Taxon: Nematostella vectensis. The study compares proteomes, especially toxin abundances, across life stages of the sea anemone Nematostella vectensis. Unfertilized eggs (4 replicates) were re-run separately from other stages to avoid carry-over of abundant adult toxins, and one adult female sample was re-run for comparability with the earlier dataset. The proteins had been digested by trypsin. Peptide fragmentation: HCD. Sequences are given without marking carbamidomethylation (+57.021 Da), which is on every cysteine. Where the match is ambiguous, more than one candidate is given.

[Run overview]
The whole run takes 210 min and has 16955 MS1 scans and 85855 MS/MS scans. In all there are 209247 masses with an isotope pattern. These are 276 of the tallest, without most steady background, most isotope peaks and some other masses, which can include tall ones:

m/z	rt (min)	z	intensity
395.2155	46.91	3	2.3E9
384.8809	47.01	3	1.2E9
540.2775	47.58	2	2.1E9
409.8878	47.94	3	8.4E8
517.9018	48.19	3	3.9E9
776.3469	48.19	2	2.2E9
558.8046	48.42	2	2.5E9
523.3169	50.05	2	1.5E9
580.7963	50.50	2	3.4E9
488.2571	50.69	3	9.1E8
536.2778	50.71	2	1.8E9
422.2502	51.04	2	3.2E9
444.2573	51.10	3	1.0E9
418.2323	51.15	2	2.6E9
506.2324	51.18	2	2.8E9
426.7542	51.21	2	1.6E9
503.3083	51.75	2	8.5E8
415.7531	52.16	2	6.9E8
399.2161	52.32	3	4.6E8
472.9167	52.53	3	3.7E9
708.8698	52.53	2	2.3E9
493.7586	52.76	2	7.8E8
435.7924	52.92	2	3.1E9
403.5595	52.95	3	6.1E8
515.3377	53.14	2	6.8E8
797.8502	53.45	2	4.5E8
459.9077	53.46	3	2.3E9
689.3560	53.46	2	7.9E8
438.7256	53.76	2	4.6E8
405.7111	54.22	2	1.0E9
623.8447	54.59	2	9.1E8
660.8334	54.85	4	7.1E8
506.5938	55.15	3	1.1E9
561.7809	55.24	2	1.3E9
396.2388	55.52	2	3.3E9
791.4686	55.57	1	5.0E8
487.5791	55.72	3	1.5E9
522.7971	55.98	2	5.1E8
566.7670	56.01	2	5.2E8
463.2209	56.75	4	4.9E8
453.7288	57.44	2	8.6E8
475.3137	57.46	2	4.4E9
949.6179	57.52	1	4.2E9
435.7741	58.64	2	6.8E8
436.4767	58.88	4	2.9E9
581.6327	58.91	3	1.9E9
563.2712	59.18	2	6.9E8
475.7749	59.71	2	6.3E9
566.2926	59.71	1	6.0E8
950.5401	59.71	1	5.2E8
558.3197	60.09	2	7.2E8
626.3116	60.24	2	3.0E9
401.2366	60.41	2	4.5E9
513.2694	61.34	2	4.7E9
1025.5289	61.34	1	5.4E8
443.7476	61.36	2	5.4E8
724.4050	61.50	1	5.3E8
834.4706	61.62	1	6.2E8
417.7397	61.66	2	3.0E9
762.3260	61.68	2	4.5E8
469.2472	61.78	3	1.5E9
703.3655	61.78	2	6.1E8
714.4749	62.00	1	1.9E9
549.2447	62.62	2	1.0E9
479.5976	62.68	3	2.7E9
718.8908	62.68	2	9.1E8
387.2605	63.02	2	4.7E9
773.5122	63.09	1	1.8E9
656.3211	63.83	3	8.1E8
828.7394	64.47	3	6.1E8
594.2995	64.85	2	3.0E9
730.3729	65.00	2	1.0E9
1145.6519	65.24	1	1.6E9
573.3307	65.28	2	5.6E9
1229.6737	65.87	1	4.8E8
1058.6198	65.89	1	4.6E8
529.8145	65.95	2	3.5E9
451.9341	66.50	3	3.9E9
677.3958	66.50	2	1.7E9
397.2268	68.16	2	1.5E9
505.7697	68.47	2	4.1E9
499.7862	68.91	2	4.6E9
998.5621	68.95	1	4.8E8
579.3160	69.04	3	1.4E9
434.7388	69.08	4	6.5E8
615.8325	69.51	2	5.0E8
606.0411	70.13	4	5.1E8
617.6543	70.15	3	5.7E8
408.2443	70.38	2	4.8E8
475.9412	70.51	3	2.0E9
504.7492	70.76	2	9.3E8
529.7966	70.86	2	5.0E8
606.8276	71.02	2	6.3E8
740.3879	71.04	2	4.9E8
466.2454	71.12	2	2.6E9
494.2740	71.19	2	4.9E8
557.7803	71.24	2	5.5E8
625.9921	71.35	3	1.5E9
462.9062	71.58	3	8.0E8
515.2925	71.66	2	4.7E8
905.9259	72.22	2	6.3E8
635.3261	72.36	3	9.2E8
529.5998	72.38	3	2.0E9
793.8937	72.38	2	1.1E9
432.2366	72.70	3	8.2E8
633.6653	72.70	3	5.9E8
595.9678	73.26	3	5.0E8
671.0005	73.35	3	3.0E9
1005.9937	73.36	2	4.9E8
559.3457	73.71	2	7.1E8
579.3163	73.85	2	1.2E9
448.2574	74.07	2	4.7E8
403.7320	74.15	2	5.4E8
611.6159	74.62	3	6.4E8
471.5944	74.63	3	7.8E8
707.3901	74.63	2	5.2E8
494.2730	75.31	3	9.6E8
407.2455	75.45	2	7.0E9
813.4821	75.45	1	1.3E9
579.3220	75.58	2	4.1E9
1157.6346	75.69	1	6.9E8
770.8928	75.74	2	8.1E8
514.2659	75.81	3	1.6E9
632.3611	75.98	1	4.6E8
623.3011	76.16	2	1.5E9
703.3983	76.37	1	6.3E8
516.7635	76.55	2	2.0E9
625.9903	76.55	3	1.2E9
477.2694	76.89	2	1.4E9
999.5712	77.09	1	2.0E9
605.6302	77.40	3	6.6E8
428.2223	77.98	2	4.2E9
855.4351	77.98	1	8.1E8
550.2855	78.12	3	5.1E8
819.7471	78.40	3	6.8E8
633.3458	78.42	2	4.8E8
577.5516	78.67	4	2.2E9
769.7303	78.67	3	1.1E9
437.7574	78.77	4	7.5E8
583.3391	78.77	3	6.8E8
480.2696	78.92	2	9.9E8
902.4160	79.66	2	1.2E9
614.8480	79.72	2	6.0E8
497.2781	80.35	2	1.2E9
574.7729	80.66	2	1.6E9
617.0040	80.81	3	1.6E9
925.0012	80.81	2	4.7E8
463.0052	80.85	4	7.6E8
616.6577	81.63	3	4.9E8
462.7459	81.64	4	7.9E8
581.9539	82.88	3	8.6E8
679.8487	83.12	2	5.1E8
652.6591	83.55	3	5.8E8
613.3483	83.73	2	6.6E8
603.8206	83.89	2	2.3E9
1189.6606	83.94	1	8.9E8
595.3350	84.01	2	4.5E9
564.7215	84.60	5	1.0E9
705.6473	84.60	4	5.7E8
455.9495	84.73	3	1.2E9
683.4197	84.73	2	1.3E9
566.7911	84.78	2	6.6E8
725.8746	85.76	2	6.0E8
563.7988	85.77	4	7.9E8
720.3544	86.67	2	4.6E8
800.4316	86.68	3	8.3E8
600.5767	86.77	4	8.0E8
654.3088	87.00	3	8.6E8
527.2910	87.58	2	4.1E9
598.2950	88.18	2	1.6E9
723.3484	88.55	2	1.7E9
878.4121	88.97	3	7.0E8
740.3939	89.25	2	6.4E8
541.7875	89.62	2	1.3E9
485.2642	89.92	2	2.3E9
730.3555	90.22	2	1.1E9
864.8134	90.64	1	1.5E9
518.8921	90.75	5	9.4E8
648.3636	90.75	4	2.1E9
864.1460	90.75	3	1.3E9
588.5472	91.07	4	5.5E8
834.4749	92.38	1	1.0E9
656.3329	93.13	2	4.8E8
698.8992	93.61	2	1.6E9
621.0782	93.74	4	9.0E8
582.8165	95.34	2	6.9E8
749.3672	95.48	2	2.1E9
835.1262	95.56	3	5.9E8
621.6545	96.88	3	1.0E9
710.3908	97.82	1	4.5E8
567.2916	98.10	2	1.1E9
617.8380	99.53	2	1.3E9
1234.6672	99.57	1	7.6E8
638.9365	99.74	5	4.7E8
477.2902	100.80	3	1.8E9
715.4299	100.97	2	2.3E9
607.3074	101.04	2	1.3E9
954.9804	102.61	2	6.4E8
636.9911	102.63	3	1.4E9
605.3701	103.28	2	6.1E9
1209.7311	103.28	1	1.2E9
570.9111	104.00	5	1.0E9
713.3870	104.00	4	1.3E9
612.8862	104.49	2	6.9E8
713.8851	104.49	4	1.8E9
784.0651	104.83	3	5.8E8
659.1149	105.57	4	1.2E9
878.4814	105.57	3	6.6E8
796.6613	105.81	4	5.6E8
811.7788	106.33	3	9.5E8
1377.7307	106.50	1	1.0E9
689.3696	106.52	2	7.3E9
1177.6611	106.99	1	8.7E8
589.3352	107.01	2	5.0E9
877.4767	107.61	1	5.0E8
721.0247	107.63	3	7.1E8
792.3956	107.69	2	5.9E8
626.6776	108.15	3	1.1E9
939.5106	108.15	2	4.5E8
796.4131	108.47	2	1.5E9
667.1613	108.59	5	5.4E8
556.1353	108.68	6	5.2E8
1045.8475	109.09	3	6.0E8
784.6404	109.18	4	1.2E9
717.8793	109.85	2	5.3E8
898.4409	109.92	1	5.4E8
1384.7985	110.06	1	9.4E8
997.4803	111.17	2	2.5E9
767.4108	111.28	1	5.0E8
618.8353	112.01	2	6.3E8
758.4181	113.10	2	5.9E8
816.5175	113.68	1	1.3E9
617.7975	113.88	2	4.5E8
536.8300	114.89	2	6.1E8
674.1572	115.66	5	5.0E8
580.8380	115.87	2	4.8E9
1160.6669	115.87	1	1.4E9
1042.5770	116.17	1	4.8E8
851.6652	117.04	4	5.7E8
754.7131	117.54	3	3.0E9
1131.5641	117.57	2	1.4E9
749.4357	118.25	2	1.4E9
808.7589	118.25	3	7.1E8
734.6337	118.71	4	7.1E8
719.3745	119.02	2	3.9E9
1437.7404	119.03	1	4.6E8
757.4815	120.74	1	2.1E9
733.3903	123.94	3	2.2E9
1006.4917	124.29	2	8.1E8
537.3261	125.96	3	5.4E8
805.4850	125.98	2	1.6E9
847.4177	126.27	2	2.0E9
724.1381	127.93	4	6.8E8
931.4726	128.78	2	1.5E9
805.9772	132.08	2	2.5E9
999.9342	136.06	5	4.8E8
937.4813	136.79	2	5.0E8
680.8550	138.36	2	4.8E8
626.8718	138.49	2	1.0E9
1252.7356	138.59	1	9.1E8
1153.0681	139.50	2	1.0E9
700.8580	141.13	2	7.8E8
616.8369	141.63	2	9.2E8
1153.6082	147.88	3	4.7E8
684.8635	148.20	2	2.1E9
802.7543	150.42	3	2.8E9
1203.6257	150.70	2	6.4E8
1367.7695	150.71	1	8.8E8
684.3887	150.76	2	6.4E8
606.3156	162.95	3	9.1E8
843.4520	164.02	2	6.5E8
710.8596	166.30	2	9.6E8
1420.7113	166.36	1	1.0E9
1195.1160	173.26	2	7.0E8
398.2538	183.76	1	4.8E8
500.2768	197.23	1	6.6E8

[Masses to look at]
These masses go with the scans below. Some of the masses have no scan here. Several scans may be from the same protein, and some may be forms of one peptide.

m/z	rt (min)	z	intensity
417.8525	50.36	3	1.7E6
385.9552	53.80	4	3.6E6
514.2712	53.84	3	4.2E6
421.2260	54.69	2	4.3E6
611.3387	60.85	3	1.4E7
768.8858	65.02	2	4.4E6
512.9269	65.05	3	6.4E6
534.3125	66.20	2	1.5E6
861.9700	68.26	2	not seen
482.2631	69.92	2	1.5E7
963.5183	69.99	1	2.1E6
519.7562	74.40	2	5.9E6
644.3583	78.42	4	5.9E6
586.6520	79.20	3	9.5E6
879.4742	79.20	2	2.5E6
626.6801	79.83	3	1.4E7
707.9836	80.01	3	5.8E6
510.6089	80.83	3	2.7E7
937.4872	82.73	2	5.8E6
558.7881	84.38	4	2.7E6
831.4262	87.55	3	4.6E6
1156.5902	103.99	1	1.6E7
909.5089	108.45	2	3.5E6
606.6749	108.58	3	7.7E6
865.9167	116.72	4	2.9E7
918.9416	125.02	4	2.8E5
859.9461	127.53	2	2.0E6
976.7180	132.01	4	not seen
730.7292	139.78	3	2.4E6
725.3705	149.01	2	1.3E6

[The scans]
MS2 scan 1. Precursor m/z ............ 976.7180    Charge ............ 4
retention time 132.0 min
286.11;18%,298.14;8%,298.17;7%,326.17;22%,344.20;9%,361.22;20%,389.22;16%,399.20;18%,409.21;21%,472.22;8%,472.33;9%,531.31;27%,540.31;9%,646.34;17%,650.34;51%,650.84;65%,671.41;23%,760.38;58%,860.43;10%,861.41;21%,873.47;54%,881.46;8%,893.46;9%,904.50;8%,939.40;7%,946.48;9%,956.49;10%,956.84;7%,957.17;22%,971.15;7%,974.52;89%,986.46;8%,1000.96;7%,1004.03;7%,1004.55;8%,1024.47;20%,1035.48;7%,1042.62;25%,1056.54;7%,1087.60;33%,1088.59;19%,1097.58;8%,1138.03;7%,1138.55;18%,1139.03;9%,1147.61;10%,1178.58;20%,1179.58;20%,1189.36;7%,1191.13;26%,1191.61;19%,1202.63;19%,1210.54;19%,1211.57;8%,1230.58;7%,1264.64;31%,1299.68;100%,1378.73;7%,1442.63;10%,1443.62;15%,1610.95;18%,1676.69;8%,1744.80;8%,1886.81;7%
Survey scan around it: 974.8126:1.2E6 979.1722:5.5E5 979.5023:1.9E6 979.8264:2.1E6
Annotation:
mz,ion
531.31,y5
646.34,y6
760.38,y7
873.47,y8
974.52,y9
1087.60,y10
1202.63,y11
1299.68,y12
650.34,y12++
986.46,y26+++
389.22,b4
860.43,b8
361.22,a4
298.17,int(SPL)
326.17,int(PDI)
472.22,int(PTCI)
540.31,int(PLLSE)
650.84,y12++ isotope
Top candidate: GIAFPTCISVN(deam)NCVCHFSPLLSEPDITLNDGDLVK
Chance of being right: 30%
Other possibilities: GIAFPTCISVNN(deam)CVCHFSPLLSEPDITLNDGDLVK - 30%; GIAFPTCISVNNCVCHFSPLLSEPDITLNDGDLVK isolated at M+1 - 30%

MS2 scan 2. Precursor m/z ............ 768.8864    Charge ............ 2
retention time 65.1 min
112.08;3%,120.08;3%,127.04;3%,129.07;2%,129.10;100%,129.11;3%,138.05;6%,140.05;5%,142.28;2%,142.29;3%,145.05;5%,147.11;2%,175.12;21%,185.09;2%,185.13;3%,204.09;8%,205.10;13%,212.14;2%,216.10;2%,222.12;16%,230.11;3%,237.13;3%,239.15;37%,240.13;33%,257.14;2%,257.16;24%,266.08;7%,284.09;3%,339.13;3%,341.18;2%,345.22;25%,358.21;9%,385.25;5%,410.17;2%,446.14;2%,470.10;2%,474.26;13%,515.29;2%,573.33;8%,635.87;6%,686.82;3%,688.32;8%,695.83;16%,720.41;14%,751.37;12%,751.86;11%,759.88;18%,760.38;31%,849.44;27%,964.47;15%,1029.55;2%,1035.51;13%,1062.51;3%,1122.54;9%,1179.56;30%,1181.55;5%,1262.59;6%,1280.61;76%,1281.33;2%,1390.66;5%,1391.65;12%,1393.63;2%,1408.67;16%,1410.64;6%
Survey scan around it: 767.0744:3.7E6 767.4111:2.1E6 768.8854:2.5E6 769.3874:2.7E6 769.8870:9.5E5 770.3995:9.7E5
Annotation:
mz,ion
175.12,y1
345.22,y3
474.26,y4
573.33,y5
720.41,y6
849.44,y7
964.47,y8
1035.51,y9
1122.54,y10
1179.56,y11
1280.61,y12
1408.67,y13
257.16,b2
358.21,b3
688.32,b7
1262.59,y12-H2O
1390.66,y13-H2O
1391.65,y13-NH3
695.83,y13-H2O++
239.15,b2-H2O
240.13,b2-NH3
341.18,b3-NH3
759.88,p-H2O++
760.38,p-NH3++
216.10,int(GSA)
230.11,int(QT)
120.08,imm. F
129.11,imm. R
Top candidate: KQTGSADEFVEGLR
Chance of being right: 99%
Other possibilities: -

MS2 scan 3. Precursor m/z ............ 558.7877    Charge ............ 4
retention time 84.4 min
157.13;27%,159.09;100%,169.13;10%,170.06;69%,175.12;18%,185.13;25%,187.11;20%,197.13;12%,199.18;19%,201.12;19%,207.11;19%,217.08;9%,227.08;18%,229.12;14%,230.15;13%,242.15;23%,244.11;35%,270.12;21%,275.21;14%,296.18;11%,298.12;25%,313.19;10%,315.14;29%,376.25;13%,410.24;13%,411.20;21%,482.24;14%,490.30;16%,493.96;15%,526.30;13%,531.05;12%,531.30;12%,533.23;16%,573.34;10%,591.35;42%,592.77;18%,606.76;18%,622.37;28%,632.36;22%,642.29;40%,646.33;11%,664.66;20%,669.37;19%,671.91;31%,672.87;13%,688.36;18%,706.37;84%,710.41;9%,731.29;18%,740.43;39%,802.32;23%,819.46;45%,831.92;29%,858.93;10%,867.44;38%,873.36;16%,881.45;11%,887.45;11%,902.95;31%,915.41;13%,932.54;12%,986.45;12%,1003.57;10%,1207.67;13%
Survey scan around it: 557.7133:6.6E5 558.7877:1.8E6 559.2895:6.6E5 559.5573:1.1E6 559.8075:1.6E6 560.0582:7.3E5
Annotation:
mz,ion
275.21,y2
376.25,y3
490.30,y4
591.35,y5
296.18,y5++
706.37,y6
819.46,y7
410.24,y7++
932.54,y8
1003.57,y9
1207.67,y11
672.87,y12++
831.92,y15++
867.44,y16++
902.95,y17++
244.11,b2
315.14,b3
573.34,y5-H2O
688.36,y6-H2O
858.93,y16-NH3++
157.13,int(AL-CO)
185.13,int(AL)
201.12,int(LD-CO)
217.08,int(DT)
229.12,int(LD)
230.15,int(TK)
242.15,int(GAL)
313.19,int(GALA)
159.09,imm. W
Top candidate: WGALAAGTCHGFALLDTNTKK
Chance of being right: 99%
Other possibilities: -

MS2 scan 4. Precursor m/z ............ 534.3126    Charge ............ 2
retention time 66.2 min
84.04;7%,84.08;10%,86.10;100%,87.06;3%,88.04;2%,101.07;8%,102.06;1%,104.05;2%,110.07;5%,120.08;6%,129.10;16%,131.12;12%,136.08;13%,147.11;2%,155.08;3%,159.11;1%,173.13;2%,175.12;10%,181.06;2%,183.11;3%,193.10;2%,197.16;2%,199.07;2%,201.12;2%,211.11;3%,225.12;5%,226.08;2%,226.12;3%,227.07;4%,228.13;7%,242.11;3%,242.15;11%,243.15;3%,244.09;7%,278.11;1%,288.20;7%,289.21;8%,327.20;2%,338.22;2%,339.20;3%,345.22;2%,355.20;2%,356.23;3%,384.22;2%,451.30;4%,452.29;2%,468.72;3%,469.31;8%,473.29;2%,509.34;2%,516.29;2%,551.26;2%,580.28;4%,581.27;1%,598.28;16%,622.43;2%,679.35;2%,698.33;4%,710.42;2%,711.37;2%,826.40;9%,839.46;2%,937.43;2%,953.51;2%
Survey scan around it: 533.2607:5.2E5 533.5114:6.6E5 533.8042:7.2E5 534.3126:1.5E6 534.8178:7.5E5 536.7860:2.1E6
Annotation: -
Top candidate: unassigned

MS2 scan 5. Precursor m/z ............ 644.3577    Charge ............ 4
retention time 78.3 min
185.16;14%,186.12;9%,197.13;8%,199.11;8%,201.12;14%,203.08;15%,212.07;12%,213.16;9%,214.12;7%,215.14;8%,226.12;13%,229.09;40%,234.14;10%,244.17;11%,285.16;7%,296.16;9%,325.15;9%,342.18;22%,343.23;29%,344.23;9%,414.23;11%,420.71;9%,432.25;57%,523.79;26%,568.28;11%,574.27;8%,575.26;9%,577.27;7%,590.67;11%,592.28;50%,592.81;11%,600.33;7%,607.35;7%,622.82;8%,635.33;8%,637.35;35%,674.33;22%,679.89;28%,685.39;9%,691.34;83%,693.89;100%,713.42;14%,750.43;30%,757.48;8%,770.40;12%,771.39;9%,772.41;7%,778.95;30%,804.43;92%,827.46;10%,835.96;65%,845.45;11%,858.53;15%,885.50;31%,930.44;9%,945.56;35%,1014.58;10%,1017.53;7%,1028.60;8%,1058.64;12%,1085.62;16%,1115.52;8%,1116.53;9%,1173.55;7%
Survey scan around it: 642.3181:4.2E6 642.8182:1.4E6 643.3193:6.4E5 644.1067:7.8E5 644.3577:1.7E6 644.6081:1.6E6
Annotation:
mz,ion
234.14,y2
432.25,y4
592.28,y5
691.34,y6
804.43,y7
344.23,b3
637.35,b12++
693.89,b13++
750.43,b14++
778.95,b15++
835.96,b16++
885.50,b17++
590.67,b17+++
414.23,y4-H2O
574.27,y5-H2O
600.33,b11-NH3++
827.46,b16-NH3++
185.16,int(VL-CO)
186.12,int(NV-CO)
199.11,int(PT)
213.16,int(VL)
214.12,int(NV)
285.16,int(IGN)
Top candidate: KKSPELLHEGPGIIGNVLVCPTSK isolated at M+1
Chance of being right: 90%
Other possibilities: -

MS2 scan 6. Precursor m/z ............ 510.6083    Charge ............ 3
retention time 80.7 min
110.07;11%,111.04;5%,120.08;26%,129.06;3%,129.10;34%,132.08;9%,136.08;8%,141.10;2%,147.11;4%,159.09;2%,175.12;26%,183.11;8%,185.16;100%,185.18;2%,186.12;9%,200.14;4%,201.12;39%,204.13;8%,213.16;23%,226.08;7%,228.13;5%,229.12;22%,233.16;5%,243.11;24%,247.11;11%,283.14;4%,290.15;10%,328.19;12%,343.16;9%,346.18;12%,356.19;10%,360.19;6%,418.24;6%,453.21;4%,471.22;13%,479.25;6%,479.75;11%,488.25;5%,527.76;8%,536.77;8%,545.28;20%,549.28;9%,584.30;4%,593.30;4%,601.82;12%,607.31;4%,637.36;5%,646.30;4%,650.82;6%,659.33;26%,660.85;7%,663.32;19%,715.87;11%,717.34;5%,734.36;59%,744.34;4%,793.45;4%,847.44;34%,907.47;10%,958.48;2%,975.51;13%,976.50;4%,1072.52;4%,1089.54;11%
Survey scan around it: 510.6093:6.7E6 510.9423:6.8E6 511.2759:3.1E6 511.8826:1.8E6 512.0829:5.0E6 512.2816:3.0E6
Annotation:
mz,ion
175.12,y1
290.15,y2
418.24,y3
549.28,y4
663.32,y5
734.36,y6
847.44,y7
975.51,y8
488.25,y8++
1089.54,y9
545.28,y9++
601.82,y10++
659.33,y11++
715.87,y12++
213.16,b2
328.19,b3
646.30,y5-NH3
717.34,y6-NH3
958.48,y8-NH3
479.25,y8-H2O++
479.75,y8-NH3++
1072.52,y9-NH3
536.77,y9-NH3++
593.30,y10-NH3++
650.82,y11-NH3++
185.16,a2
200.14,int(LN-CO)
201.12,int(LD-CO)
228.13,int(LN)
229.12,int(LD)
243.11,int(NQ)
343.16,int(DLN)
356.19,int(LNQ)
471.22,int(DLNQ)
Top candidate: VLDLNQIANMKDR
Chance of being right: 99%
Other possibilities: -

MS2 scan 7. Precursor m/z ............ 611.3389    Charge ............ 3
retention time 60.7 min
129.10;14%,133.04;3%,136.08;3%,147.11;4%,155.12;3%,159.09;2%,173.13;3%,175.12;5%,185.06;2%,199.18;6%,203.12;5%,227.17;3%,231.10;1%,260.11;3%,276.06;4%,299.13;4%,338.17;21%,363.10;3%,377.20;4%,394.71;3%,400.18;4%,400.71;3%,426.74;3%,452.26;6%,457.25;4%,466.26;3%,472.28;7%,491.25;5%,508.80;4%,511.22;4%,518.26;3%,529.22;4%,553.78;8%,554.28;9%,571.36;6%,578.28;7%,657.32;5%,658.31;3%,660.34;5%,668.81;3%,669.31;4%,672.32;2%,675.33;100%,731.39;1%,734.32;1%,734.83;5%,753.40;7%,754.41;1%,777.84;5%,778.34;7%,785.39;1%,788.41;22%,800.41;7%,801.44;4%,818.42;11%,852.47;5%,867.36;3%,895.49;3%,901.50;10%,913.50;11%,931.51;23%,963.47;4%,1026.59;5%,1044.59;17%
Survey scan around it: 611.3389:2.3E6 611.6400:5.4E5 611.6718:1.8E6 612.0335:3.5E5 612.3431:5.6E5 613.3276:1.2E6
Annotation:
mz,ion
175.12,y1
203.12,y3++
931.51,y8
466.26,y8++
1044.59,y9
675.33,b5
338.17,b5++
788.41,b6
394.71,b6++
901.50,b7
913.50,y8-H2O
457.25,y8-H2O++
1026.59,y9-H2O
657.32,b5-H2O
658.31,b5-NH3
199.18,int(LL-CO)
227.17,int(LL)
136.08,imm. Y
Top candidate: AHFYRLLPKSVDVMR
Chance of being right: 65%
Other possibilities: -

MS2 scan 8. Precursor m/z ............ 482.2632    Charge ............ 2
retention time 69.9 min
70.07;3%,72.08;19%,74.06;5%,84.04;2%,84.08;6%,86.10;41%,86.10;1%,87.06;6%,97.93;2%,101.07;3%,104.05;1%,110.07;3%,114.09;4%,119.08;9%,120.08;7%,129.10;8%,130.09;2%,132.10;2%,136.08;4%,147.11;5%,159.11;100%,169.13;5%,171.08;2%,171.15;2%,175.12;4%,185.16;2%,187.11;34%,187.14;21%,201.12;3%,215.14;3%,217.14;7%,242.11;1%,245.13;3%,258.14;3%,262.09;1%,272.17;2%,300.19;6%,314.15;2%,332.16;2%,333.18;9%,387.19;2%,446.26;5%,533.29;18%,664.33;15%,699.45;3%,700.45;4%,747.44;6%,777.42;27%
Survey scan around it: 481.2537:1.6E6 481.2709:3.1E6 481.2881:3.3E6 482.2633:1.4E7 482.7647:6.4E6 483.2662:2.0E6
Annotation:
mz,ion
147.11,y1
333.18,y3
446.26,y4
533.29,y5
664.33,y6
777.42,y7
187.11,b2
300.19,b3
129.10,y1-H2O
130.09,y1-NH3
258.14,y2-H2O
159.11,a2
201.12,int(SL)
217.14,int(LM-CO)
245.13,int(LM)
314.15,int(LMS-H2O)
332.16,int(LMS)
387.19,int(SLGE)
72.08,imm. V
84.04,imm. E-H2O
84.08,imm. K-NH3
86.10,imm. L/I
104.05,imm. M
Top candidate: SVLMSLGEK
Chance of being right: 99%
Other possibilities: -

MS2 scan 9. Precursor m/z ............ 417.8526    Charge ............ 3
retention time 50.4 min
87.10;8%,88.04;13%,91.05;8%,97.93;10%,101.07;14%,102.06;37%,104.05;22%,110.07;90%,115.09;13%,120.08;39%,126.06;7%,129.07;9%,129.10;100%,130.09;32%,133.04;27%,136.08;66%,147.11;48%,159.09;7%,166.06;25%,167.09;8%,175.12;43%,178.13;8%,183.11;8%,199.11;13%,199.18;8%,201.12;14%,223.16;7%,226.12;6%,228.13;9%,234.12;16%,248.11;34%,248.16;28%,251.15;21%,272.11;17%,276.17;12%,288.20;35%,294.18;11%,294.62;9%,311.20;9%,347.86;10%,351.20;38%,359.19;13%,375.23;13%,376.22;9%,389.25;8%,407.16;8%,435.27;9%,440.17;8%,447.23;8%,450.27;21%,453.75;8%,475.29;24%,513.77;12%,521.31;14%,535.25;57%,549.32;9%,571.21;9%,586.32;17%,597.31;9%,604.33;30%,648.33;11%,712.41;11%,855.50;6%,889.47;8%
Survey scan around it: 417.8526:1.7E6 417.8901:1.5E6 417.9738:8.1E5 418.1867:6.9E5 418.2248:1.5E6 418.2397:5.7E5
Annotation:
mz,ion
147.11,y1
294.18,y2
351.20,y3
450.27,y4
521.31,y5
440.17,b4
571.21,b5
129.10,y1-H2O
130.09,y1-NH3
115.09,a2
228.13,int(AVG)
104.05,imm. M
110.07,imm. H
120.08,imm. F
133.04,imm. C(cam)
Top candidate: AAHCMCAVGFK
Chance of being right: 99%
Other possibilities: -

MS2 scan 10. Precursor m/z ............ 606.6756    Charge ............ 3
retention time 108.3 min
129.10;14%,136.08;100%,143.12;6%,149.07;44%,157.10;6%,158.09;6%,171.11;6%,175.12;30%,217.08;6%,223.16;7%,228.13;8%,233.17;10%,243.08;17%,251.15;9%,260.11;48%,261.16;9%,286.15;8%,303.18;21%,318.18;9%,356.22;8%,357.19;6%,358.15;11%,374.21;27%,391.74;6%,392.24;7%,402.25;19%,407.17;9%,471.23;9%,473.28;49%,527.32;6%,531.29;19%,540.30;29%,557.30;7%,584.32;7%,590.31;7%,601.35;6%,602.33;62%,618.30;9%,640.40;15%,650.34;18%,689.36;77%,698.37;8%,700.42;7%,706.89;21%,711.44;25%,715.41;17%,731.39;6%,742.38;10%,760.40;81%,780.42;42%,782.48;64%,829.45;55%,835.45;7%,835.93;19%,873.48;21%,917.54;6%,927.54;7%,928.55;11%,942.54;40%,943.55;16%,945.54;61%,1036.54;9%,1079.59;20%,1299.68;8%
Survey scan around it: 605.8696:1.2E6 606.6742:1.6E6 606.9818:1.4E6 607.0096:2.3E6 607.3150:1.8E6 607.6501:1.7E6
Annotation:
mz,ion
175.12,y1
303.18,y2
374.21,y3
473.28,y4
602.33,y5
689.36,y6
760.40,y7
873.48,y8
1036.54,y9
540.30,y15+++
527.32,b5
640.40,b6
711.44,b7
356.22,b7++
782.48,b8
391.74,b8++
945.54,b9
158.09,y1-NH3
286.15,y2-NH3
357.19,y3-NH3
584.32,y5-H2O
742.38,y7-H2O
927.54,b9-H2O
143.12,int(VA-CO)
171.11,int(VA)
217.08,int(SE)
136.08,imm. Y
Top candidate: KADVLLAAYLASEVAQR
Chance of being right: 99%
Other possibilities: -
Another precursor seems to contribute: MQFLGYHLNIAEVGAR (3+), giving b2 260.11, y4 402.25, b3 407.17, y5 531.29, y7 715.41, y8 829.45, y9 942.54, y10 1079.59, y12 1299.68

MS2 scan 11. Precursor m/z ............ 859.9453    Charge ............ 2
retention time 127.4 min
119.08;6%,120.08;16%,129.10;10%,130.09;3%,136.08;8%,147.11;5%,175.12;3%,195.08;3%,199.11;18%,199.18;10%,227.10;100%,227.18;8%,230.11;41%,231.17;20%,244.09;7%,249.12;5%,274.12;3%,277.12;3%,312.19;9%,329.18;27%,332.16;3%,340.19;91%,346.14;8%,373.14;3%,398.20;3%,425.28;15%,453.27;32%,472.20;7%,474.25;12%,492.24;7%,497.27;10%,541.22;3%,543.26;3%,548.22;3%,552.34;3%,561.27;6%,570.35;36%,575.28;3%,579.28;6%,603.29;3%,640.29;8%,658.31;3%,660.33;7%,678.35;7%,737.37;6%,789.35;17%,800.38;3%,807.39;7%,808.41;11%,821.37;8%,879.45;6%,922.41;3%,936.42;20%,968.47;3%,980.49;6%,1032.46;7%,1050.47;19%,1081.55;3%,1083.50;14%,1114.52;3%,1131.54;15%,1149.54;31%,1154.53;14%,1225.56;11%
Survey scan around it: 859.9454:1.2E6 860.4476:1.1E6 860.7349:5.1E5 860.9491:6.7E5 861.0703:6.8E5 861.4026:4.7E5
Annotation:
mz,ion
231.17,y2
570.35,y5
230.11,b2
329.18,b3
492.24,b4
579.28,b5
678.35,b6
807.39,b7
922.41,b8
1050.47,b9
1149.54,b10
552.34,y5-H2O
561.27,b5-H2O
660.33,b6-H2O
1032.46,b9-H2O
1131.54,b10-H2O
340.19,int(PEL)
373.14,int(EDQ)
453.27,int(PELI)
472.20,int(VEDQ)
136.08,imm. Y
Top candidate: TQVYSVEDQVPELIV
Chance of being right: 99%
Other possibilities: -

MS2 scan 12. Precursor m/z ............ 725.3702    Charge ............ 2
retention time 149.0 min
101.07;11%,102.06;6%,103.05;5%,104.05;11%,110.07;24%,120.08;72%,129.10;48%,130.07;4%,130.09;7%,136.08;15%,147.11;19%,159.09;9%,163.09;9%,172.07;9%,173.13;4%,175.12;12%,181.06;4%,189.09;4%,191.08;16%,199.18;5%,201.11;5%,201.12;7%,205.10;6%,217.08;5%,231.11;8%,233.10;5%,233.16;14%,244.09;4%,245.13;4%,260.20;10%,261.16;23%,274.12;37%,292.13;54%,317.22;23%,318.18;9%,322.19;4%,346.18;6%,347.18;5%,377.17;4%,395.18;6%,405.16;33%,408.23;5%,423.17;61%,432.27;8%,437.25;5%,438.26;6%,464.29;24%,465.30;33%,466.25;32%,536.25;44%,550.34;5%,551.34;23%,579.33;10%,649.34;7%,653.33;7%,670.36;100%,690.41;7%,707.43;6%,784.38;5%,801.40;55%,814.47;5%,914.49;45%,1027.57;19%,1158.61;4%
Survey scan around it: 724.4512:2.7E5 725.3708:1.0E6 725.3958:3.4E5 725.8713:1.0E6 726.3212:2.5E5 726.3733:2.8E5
Annotation:
mz,ion
175.12,y1
670.36,y6
801.40,y7
914.49,y8
1027.57,y9
1158.61,y10
191.08,b1
292.13,b2
423.17,b3
536.25,b4
649.34,b5
653.33,y6-NH3
784.38,y7-NH3
274.12,b2-H2O
405.16,b3-H2O
163.09,a1
395.18,a3
172.07,int(NG)
205.10,int(TM-CO)
233.10,int(TM)
245.13,int(ML)
346.18,int(TML)
104.05,imm. M
120.08,imm. F
Top candidate: (carb)-FTMLLMPNGNIR
Chance of being right: 90%
Other possibilities: -

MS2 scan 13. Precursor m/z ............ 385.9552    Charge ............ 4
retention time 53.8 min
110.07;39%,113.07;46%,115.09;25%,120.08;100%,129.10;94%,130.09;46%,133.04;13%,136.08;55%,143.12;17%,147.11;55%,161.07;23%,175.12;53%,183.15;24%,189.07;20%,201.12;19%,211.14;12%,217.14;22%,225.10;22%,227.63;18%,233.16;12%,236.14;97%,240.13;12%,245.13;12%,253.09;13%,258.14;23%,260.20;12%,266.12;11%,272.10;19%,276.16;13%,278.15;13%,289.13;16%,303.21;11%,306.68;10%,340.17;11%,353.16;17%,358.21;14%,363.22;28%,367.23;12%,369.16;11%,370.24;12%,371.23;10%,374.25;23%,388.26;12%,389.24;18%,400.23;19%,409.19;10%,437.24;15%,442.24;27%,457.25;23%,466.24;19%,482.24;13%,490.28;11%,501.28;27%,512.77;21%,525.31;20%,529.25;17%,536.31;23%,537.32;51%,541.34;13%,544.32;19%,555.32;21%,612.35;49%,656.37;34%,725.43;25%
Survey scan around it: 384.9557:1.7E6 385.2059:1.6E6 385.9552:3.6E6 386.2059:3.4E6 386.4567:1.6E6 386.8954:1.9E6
Annotation:
mz,ion
147.11,y1
260.20,y2
388.26,y3
525.31,y4
612.35,y5
306.68,y5++
725.43,y6
363.22,y6++
457.25,y8++
289.13,b2
129.10,y1-H2O
130.09,y1-NH3
370.24,y3-H2O
371.23,y3-NH3
512.77,y9-H2O++
272.10,b2-NH3
369.16,b3-NH3
482.24,b4-NH3
133.04,a1
353.16,int(SHQ)
466.24,int(LSHQ)
110.07,imm. H
Top candidate: CKPIEGMLSHQLK
Chance of being right: 99%
Other possibilities: -

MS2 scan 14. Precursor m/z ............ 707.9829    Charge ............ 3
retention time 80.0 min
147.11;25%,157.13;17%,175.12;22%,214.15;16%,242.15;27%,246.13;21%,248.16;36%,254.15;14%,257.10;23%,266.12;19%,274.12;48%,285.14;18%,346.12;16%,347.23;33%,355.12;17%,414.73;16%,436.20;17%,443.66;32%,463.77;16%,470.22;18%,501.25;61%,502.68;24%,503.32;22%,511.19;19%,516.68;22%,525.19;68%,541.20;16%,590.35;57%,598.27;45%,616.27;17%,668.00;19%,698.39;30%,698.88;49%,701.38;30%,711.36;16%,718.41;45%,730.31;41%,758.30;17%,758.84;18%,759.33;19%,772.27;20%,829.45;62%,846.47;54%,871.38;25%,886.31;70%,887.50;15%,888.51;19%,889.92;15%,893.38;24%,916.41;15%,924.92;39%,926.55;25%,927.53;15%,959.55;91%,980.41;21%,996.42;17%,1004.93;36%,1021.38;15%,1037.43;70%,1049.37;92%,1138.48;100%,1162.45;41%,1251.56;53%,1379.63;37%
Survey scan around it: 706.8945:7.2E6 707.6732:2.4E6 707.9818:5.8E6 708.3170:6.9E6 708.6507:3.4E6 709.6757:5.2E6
Annotation:
mz,ion
175.12,y1
501.25,y3
616.27,y4
730.31,y5
893.38,y6
980.41,y7
1037.43,y8
1138.48,y9
1251.56,y10
1379.63,y11
758.84,y12++
924.92,y15++
1004.93,y16++
274.12,b2
871.38,b7
436.20,b7++
916.41,y15-NH3++
996.42,y16-NH3++
246.13,a2
346.12,int(CAN)
470.22,int(ANFH)
Top candidate: LCANFHQITGSYNDYYR
Chance of being right: 90%
Other possibilities: -

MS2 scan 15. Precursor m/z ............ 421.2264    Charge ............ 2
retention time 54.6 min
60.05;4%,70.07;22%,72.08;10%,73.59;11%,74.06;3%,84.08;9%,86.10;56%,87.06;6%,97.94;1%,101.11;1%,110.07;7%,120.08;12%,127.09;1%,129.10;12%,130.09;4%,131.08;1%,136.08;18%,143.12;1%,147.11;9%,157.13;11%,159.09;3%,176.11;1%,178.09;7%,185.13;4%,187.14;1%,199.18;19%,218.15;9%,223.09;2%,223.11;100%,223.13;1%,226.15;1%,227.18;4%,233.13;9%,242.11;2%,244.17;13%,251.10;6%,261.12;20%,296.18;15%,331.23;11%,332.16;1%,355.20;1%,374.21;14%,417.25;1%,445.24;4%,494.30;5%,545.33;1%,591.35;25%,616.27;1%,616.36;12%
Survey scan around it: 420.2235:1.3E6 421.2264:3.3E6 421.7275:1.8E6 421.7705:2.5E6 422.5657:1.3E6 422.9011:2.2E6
Annotation:
mz,ion
147.11,y1
218.15,y2
331.23,y3
494.30,y4
591.35,y5
296.18,y5++
251.10,b2
129.10,y1-H2O
130.09,y1-NH3
60.05,a1
223.11,a2
157.13,int(LA-CO)
185.13,int(LA)
233.13,int(YP-CO)
261.12,int(YP)
374.21,int(PYL)
445.24,int(PYLA)
70.07,imm. P
84.08,imm. K-NH3
86.10,imm. L/I
101.11,imm. K
136.08,imm. Y
Top candidate: SYPYLAK
Chance of being right: 98%
Other possibilities: -

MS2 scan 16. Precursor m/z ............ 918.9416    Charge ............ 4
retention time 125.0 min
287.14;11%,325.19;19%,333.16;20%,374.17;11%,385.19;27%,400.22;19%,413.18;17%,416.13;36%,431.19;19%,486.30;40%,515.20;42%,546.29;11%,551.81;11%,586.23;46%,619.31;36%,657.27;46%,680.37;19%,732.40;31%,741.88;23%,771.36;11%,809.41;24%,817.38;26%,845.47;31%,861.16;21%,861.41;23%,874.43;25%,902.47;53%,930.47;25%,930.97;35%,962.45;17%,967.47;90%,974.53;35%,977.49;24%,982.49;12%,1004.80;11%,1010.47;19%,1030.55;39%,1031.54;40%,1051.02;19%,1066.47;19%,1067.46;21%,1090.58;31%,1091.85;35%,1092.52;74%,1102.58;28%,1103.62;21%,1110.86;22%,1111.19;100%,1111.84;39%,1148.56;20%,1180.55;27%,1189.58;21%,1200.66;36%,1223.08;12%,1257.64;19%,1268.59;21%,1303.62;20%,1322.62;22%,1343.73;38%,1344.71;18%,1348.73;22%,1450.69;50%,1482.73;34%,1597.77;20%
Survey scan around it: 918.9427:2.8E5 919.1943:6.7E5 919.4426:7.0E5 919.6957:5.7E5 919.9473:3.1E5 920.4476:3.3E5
Annotation:
mz,ion
619.31,y6
732.40,y7
845.47,y8
974.53,y9
551.81,y10++
1450.69,y25++
967.47,y25+++
1010.47,y26+++
1091.85,y28+++
1110.86,y29+++
400.22,b4
325.19,b3-H2O
287.14,int(TQG)
374.17,int(PFE)
431.19,int(GPFE)
Top candidate: ITQGPFEPDMIQSEHCIEDETIKEILAQSASR
Chance of being right: 90%
Other possibilities: -

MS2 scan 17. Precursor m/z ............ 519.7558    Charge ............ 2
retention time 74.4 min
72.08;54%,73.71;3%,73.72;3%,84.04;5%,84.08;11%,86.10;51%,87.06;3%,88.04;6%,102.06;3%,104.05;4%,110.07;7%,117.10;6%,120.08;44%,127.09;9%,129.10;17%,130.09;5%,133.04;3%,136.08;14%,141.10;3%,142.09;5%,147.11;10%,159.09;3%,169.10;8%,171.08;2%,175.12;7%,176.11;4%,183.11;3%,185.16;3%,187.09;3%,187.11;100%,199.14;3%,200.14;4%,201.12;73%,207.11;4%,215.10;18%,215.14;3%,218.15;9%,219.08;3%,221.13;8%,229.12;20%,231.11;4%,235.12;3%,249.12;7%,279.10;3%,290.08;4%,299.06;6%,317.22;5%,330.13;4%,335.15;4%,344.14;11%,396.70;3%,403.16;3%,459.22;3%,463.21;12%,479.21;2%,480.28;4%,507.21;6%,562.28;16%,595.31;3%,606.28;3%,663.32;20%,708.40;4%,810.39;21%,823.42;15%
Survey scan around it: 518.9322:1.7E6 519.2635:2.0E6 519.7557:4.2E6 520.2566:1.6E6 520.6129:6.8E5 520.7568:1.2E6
Annotation:
mz,ion
175.12,y1
335.15,y2
463.21,y3
562.28,y4
663.32,y5
810.39,y6
229.12,b2
396.70,y6-H2O++
459.22,b4-H2O
88.04,a1
201.12,a2
221.13,int(FT-CO)
231.11,int(FT-H2O)
249.12,int(FT)
72.08,imm. V
84.04,imm. Q-NH3
86.10,imm. L/I
120.08,imm. F
133.04,imm. C(cam)
Top candidate: DIFTVQCR
Chance of being right: 99%
Other possibilities: -

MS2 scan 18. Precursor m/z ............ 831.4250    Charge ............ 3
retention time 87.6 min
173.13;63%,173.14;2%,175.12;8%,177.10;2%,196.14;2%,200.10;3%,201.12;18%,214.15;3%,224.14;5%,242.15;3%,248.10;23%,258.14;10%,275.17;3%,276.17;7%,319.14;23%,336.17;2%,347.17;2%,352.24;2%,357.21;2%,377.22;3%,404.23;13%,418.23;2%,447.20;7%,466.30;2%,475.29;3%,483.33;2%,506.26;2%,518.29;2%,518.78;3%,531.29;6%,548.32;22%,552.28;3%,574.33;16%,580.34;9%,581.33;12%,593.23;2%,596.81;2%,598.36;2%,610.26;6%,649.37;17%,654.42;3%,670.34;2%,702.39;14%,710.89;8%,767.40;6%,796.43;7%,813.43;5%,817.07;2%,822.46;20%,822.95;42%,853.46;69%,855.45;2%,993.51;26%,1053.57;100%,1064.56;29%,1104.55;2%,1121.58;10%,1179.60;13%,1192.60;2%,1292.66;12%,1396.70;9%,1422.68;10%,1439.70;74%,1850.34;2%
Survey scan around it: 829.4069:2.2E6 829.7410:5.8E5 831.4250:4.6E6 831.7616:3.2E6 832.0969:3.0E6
Annotation: -
Top candidate: no reliable match

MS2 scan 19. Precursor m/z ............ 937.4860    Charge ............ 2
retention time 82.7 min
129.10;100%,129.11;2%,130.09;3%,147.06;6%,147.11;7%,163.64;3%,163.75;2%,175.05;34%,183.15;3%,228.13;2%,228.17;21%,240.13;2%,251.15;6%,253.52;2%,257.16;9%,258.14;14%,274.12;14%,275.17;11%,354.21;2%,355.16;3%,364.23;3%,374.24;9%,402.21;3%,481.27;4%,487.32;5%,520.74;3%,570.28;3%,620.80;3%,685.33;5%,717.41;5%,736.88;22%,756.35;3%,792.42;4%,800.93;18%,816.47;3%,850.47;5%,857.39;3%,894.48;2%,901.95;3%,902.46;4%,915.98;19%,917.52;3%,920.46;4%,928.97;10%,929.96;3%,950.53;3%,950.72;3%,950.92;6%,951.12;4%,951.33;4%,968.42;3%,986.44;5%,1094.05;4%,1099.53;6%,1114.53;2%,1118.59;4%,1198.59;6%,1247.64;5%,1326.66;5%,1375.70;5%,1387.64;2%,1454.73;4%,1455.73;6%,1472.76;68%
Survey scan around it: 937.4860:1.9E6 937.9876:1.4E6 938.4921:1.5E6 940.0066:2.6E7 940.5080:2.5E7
Annotation:
mz,ion
147.11,y1
275.17,y2
374.24,y3
487.32,y4
717.41,y6
816.47,y7
917.52,y8
1118.59,y10
1247.64,y11
1375.70,y13
1472.76,y14
736.88,y14++
800.93,y15++
850.47,y16++
175.05,b1
274.12,b2
402.21,b3
1387.64,b13
129.10,y1-H2O
130.09,y1-NH3
257.16,y2-H2O
258.14,y2-NH3
1454.73,y14-H2O
1455.73,y14-NH3
792.42,y15-NH3++
520.74,b10-H2O++
570.28,b11-H2O++
620.80,b12-H2O++
685.33,b13-H2O++
147.06,a1
928.97,p-NH3++
228.13,int(VQ)
228.17,int(VK)
354.21,int(KPGA)
355.16,int(PGAE)
Top candidate: (carb)-MVKPGAENSTVTELVQK
Chance of being right: 90%
Other possibilities: -

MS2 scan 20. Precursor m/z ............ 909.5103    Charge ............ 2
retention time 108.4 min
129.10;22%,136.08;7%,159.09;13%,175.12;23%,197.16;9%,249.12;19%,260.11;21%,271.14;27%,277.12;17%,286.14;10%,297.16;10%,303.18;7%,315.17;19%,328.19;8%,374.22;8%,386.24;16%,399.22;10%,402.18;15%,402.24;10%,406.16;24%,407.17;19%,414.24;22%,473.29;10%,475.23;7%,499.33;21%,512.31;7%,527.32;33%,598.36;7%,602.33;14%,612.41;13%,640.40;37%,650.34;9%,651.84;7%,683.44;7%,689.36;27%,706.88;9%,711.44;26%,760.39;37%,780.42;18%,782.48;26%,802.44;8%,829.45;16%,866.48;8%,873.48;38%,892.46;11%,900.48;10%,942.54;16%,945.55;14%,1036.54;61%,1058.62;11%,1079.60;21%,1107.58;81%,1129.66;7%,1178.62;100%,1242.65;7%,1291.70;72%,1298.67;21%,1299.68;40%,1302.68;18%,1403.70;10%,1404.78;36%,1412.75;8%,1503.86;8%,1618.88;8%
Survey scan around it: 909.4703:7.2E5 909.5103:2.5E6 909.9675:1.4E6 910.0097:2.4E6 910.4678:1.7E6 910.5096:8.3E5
The same neutral mass as scan 10, at another charge and at about the same time. Recurring here: scan 10's y2, y3, y4, y5, y6, y7, y8 and y9.
Annotation:
mz,ion
175.12,y1
303.18,y2
374.22,y3
473.29,y4
602.33,y5
689.36,y6
760.39,y7
873.48,y8
1036.54,y9
1107.58,y10
1178.62,y11
1291.70,y12
1404.78,y13
1503.86,y14
1618.88,y15
315.17,b3
414.24,b4
527.32,b5
640.40,b6
711.44,b7
782.48,b8
945.55,b9
1058.62,b10
1129.66,b11
297.16,b3-H2O
386.24,a4
499.33,a5
612.41,a6
683.44,a7
286.14,int(ADV)
328.19,int(DVL)
399.22,int(ADVL)
136.08,imm. Y
Top candidate: KADVLLAAYLASEVAQR
Chance of being right: 99%
Other possibilities: -
Another precursor seems to contribute: MQFLGYHLNIAEVGAR (2+), giving b2 260.11, y4 402.24, b3 407.17, y8 829.45, y9 942.54, y10 1079.60, y11 1242.65, y12 1299.68

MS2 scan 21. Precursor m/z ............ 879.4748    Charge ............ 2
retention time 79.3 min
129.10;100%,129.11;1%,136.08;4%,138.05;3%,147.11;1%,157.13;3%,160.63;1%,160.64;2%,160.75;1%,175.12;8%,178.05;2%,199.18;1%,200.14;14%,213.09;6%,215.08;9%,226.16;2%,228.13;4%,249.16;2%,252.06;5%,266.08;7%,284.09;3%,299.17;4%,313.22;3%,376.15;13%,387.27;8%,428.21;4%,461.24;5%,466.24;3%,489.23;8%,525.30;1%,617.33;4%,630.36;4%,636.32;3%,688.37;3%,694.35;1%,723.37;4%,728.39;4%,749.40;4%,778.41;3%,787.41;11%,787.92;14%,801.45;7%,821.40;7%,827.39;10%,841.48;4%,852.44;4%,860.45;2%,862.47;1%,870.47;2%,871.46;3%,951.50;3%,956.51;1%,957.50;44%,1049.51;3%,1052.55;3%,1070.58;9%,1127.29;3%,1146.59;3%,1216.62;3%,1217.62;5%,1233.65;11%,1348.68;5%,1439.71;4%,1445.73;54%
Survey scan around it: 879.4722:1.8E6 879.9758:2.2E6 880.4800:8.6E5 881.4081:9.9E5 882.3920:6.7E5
Annotation:
mz,ion
175.12,y1
387.27,y3
630.36,y5
860.45,y7
957.50,y8
1070.58,y9
1233.65,y10
617.33,y10++
1348.68,y11
1445.73,y12
723.37,y12++
787.41,y13++
313.22,b3
525.30,b5
688.37,b6
801.45,b7
1216.62,y10-NH3
778.41,y13-H2O++
157.13,a2
870.47,p-H2O++
200.14,int(AK)
213.09,int(PD)
226.16,int(KP)
376.15,int(PDY)
489.23,int(PDYL)
136.08,imm. Y
787.92,y13++ isotope
Top candidate: LAKPDYLPTEQDVLR
Chance of being right: 99%
Other possibilities: -

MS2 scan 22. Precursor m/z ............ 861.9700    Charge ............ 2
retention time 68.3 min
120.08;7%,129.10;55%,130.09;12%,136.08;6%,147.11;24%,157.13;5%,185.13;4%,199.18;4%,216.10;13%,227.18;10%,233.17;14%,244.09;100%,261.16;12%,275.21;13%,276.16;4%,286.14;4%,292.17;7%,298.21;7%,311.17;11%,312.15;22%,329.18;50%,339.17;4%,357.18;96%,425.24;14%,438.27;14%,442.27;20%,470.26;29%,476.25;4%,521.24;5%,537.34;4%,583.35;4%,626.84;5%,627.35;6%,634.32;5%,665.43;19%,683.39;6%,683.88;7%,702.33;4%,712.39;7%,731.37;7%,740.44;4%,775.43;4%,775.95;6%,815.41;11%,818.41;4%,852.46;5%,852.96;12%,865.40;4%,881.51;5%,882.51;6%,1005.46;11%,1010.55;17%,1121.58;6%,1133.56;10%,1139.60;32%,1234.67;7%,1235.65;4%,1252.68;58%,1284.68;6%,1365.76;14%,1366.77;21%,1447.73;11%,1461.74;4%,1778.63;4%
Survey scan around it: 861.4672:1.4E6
Annotation:
mz,ion
147.11,y1
275.21,y2
438.27,y3
537.34,y4
665.43,y5
881.51,y7
1010.55,y8
1139.60,y9
1252.68,y10
626.84,y10++
1365.76,y11
683.39,y11++
244.09,b3
357.18,b4
470.26,b5
583.35,b6
712.39,b7
1284.68,b12
1447.73,b13
129.10,y1-H2O
130.09,y1-NH3
1121.58,y9-H2O
1234.67,y10-H2O
1235.65,y10-NH3
339.17,b4-H2O
634.32,b12-NH3++
216.10,a3
329.18,a4
442.27,a5
852.46,p-H2O++
852.96,p-NH3++
157.13,int(AL-CO)
185.13,int(AL)
199.18,int(LI-CO)
227.18,int(LI)
292.17,int(YK)
298.21,int(ALI)
136.08,imm. Y
627.35,y10++ isotope
882.51,y7 isotope
1366.77,y11 isotope
Top candidate: GDALILEETDKVYKK isolated at M+1
Chance of being right: 99%
Other possibilities: -

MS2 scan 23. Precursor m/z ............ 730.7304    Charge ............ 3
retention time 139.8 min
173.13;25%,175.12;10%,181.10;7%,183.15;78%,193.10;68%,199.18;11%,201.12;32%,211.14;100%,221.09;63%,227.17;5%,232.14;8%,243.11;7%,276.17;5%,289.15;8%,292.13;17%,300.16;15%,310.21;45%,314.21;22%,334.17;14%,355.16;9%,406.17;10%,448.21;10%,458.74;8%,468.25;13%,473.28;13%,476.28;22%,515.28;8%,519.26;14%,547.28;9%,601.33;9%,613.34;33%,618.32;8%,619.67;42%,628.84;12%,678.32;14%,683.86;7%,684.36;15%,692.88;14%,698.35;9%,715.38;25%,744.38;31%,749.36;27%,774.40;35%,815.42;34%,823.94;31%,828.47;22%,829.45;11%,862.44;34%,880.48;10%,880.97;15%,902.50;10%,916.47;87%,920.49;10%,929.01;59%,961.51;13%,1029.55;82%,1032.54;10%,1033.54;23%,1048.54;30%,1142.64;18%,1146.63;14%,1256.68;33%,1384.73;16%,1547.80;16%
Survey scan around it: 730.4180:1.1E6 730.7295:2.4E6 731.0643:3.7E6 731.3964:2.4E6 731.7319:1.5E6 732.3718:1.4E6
Annotation:
mz,ion
175.12,y1
276.17,y2
476.28,y4
613.34,y5
744.38,y6
815.42,y7
916.47,y8
458.74,y8++
1029.55,y9
515.28,y9++
1142.64,y10
1256.68,y11
628.84,y11++
1384.73,y12
692.88,y12++
1547.80,y13
774.40,y13++
823.94,y14++
880.48,y15++
929.01,y16++
619.67,y16+++
221.09,b2
334.17,b3
1048.54,b9
683.86,y12-H2O++
684.36,y12-NH3++
920.49,y16-NH3++
193.10,a2
173.13,int(SL-CO)
183.15,int(IP-CO)
199.18,int(II-CO)
201.12,int(SL)
211.14,int(IP)
227.17,int(II)
243.11,int(QN)
292.13,int(YQ)
310.21,int(PLV)
406.17,int(YQN)
473.28,int(PLVY)
519.26,int(YQNI)
601.33,int(PLVYQ)
715.38,int(PLVYQN)
880.97,y15++ isotope
Top candidate: GYIPLVYQNIITAMHSLTR
Chance of being right: 99%
Other possibilities: -

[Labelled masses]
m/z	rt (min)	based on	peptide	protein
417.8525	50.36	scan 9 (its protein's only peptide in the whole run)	AAHCMCAVGFK	SH3 domain-containing protein (A7SPL1) (rests on one peptide)
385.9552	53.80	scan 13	CKPIEGMLSHQLK	Peptidase M24 domain-containing protein (A7SKM1)
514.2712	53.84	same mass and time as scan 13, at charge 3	CKPIEGMLSHQLK	Peptidase M24 domain-containing protein (A7SKM1)
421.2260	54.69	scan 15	SYPYLAK	Cathepsin L (A7RRL9)
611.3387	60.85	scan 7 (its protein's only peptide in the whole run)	AHFYRLLPKSVDVMR (uncertain)	Uncharacterized protein (A7RXJ1), if the peptide is right (rests on one peptide)
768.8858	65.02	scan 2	KQTGSADEFVEGLR	EF-hand domain-containing protein (A7RGK2)
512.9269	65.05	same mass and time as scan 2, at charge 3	KQTGSADEFVEGLR	EF-hand domain-containing protein (A7RGK2)
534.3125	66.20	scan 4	unknown	-
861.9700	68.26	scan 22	GDALILEETDKVYKK isolated at M+1	Peptidase M24 domain-containing protein (A7SKM1)
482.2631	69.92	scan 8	SVLMSLGEK	EF-hand domain-containing protein (A7RGK2)
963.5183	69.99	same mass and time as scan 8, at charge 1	SVLMSLGEK	EF-hand domain-containing protein (A7RGK2)
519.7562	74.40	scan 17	DIFTVQCR	Coatomer subunit beta (A7SMS0)
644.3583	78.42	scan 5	KKSPELLHEGPGIIGNVLVCPTSK isolated at M+1	mannose-1-phosphate guanylyltransferase (A7RT58)
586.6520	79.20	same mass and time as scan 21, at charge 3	LAKPDYLPTEQDVLR	Guanine nucleotide-binding protein subunit alpha (A7S470)
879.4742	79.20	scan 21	LAKPDYLPTEQDVLR	Guanine nucleotide-binding protein subunit alpha (A7S470)
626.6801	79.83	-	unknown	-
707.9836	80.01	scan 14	LCANFHQITGSYNDYYR	26S proteasome non-ATPase regulatory subunit 13 (A7RF73)
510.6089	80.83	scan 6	VLDLNQIANMKDR	26S proteasome non-ATPase regulatory subunit 13 (A7RF73)
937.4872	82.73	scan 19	(carb)-MVKPGAENSTVTELVQK	Peptidase M24 domain-containing protein (A7SKM1)
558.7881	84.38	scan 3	WGALAAGTCHGFALLDTNTKK	Lethal giant larvae homologue 2 domain-containing protein (A7RKR7)
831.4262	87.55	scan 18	unknown	-
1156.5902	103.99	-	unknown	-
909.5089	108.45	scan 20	KADVLLAAYLASEVAQR	Peptidase M24 domain-containing protein (A7SKM1)
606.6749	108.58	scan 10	KADVLLAAYLASEVAQR	Peptidase M24 domain-containing protein (A7SKM1)
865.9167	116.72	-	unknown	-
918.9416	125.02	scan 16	ITQGPFEPDMIQSEHCIEDETIKEILAQSASR	Peptidase M24 domain-containing protein (A7SKM1)
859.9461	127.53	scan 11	TQVYSVEDQVPELIV	26S proteasome non-ATPase regulatory subunit 13 (A7RF73)
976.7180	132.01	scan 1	GIAFPTCISVN(deam)NCVCHFSPLLSEPDITLNDGDLVK (uncertain)	Peptidase M24 domain-containing protein (A7SKM1)
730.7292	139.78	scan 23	GYIPLVYQNIITAMHSLTR	Guanine nucleotide-binding protein subunit alpha (A7S470)
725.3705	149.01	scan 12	(carb)-FTMLLMPNGNIR	Peptidase M24 domain-containing protein (A7SKM1)

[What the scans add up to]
- Scans 1, 10, 12, 13, 16, 19, 20 and 22: 7 peptides of Peptidase M24 domain-containing protein (NEMVEDRAFT_v1g171629, A7SKM1). These scans cover residues 56-70, 77-111, 143-176, 183-195 and 324-367 of its 397 residues.
- Scans 2 and 8: 2 peptides of EF-hand domain-containing protein (NEMVEDRAFT_v1g177611, A7RGK2). These scans cover residues 79-92 and 109-117 of its 149 residues.
- Scans 6, 11 and 14: 3 peptides of 26S proteasome non-ATPase regulatory subunit 13 (NEMVEDRAFT_v1g79078, A7RF73). These scans cover residues 158-174, 340-352 and 362-376 of its 376 residues.
- Scans 21 and 23: 2 peptides of Guanine nucleotide-binding protein subunit alpha (NEMVEDRAFT_v1g242737, A7S470). These scans cover residues 68-86 and 161-175 of its 353 residues.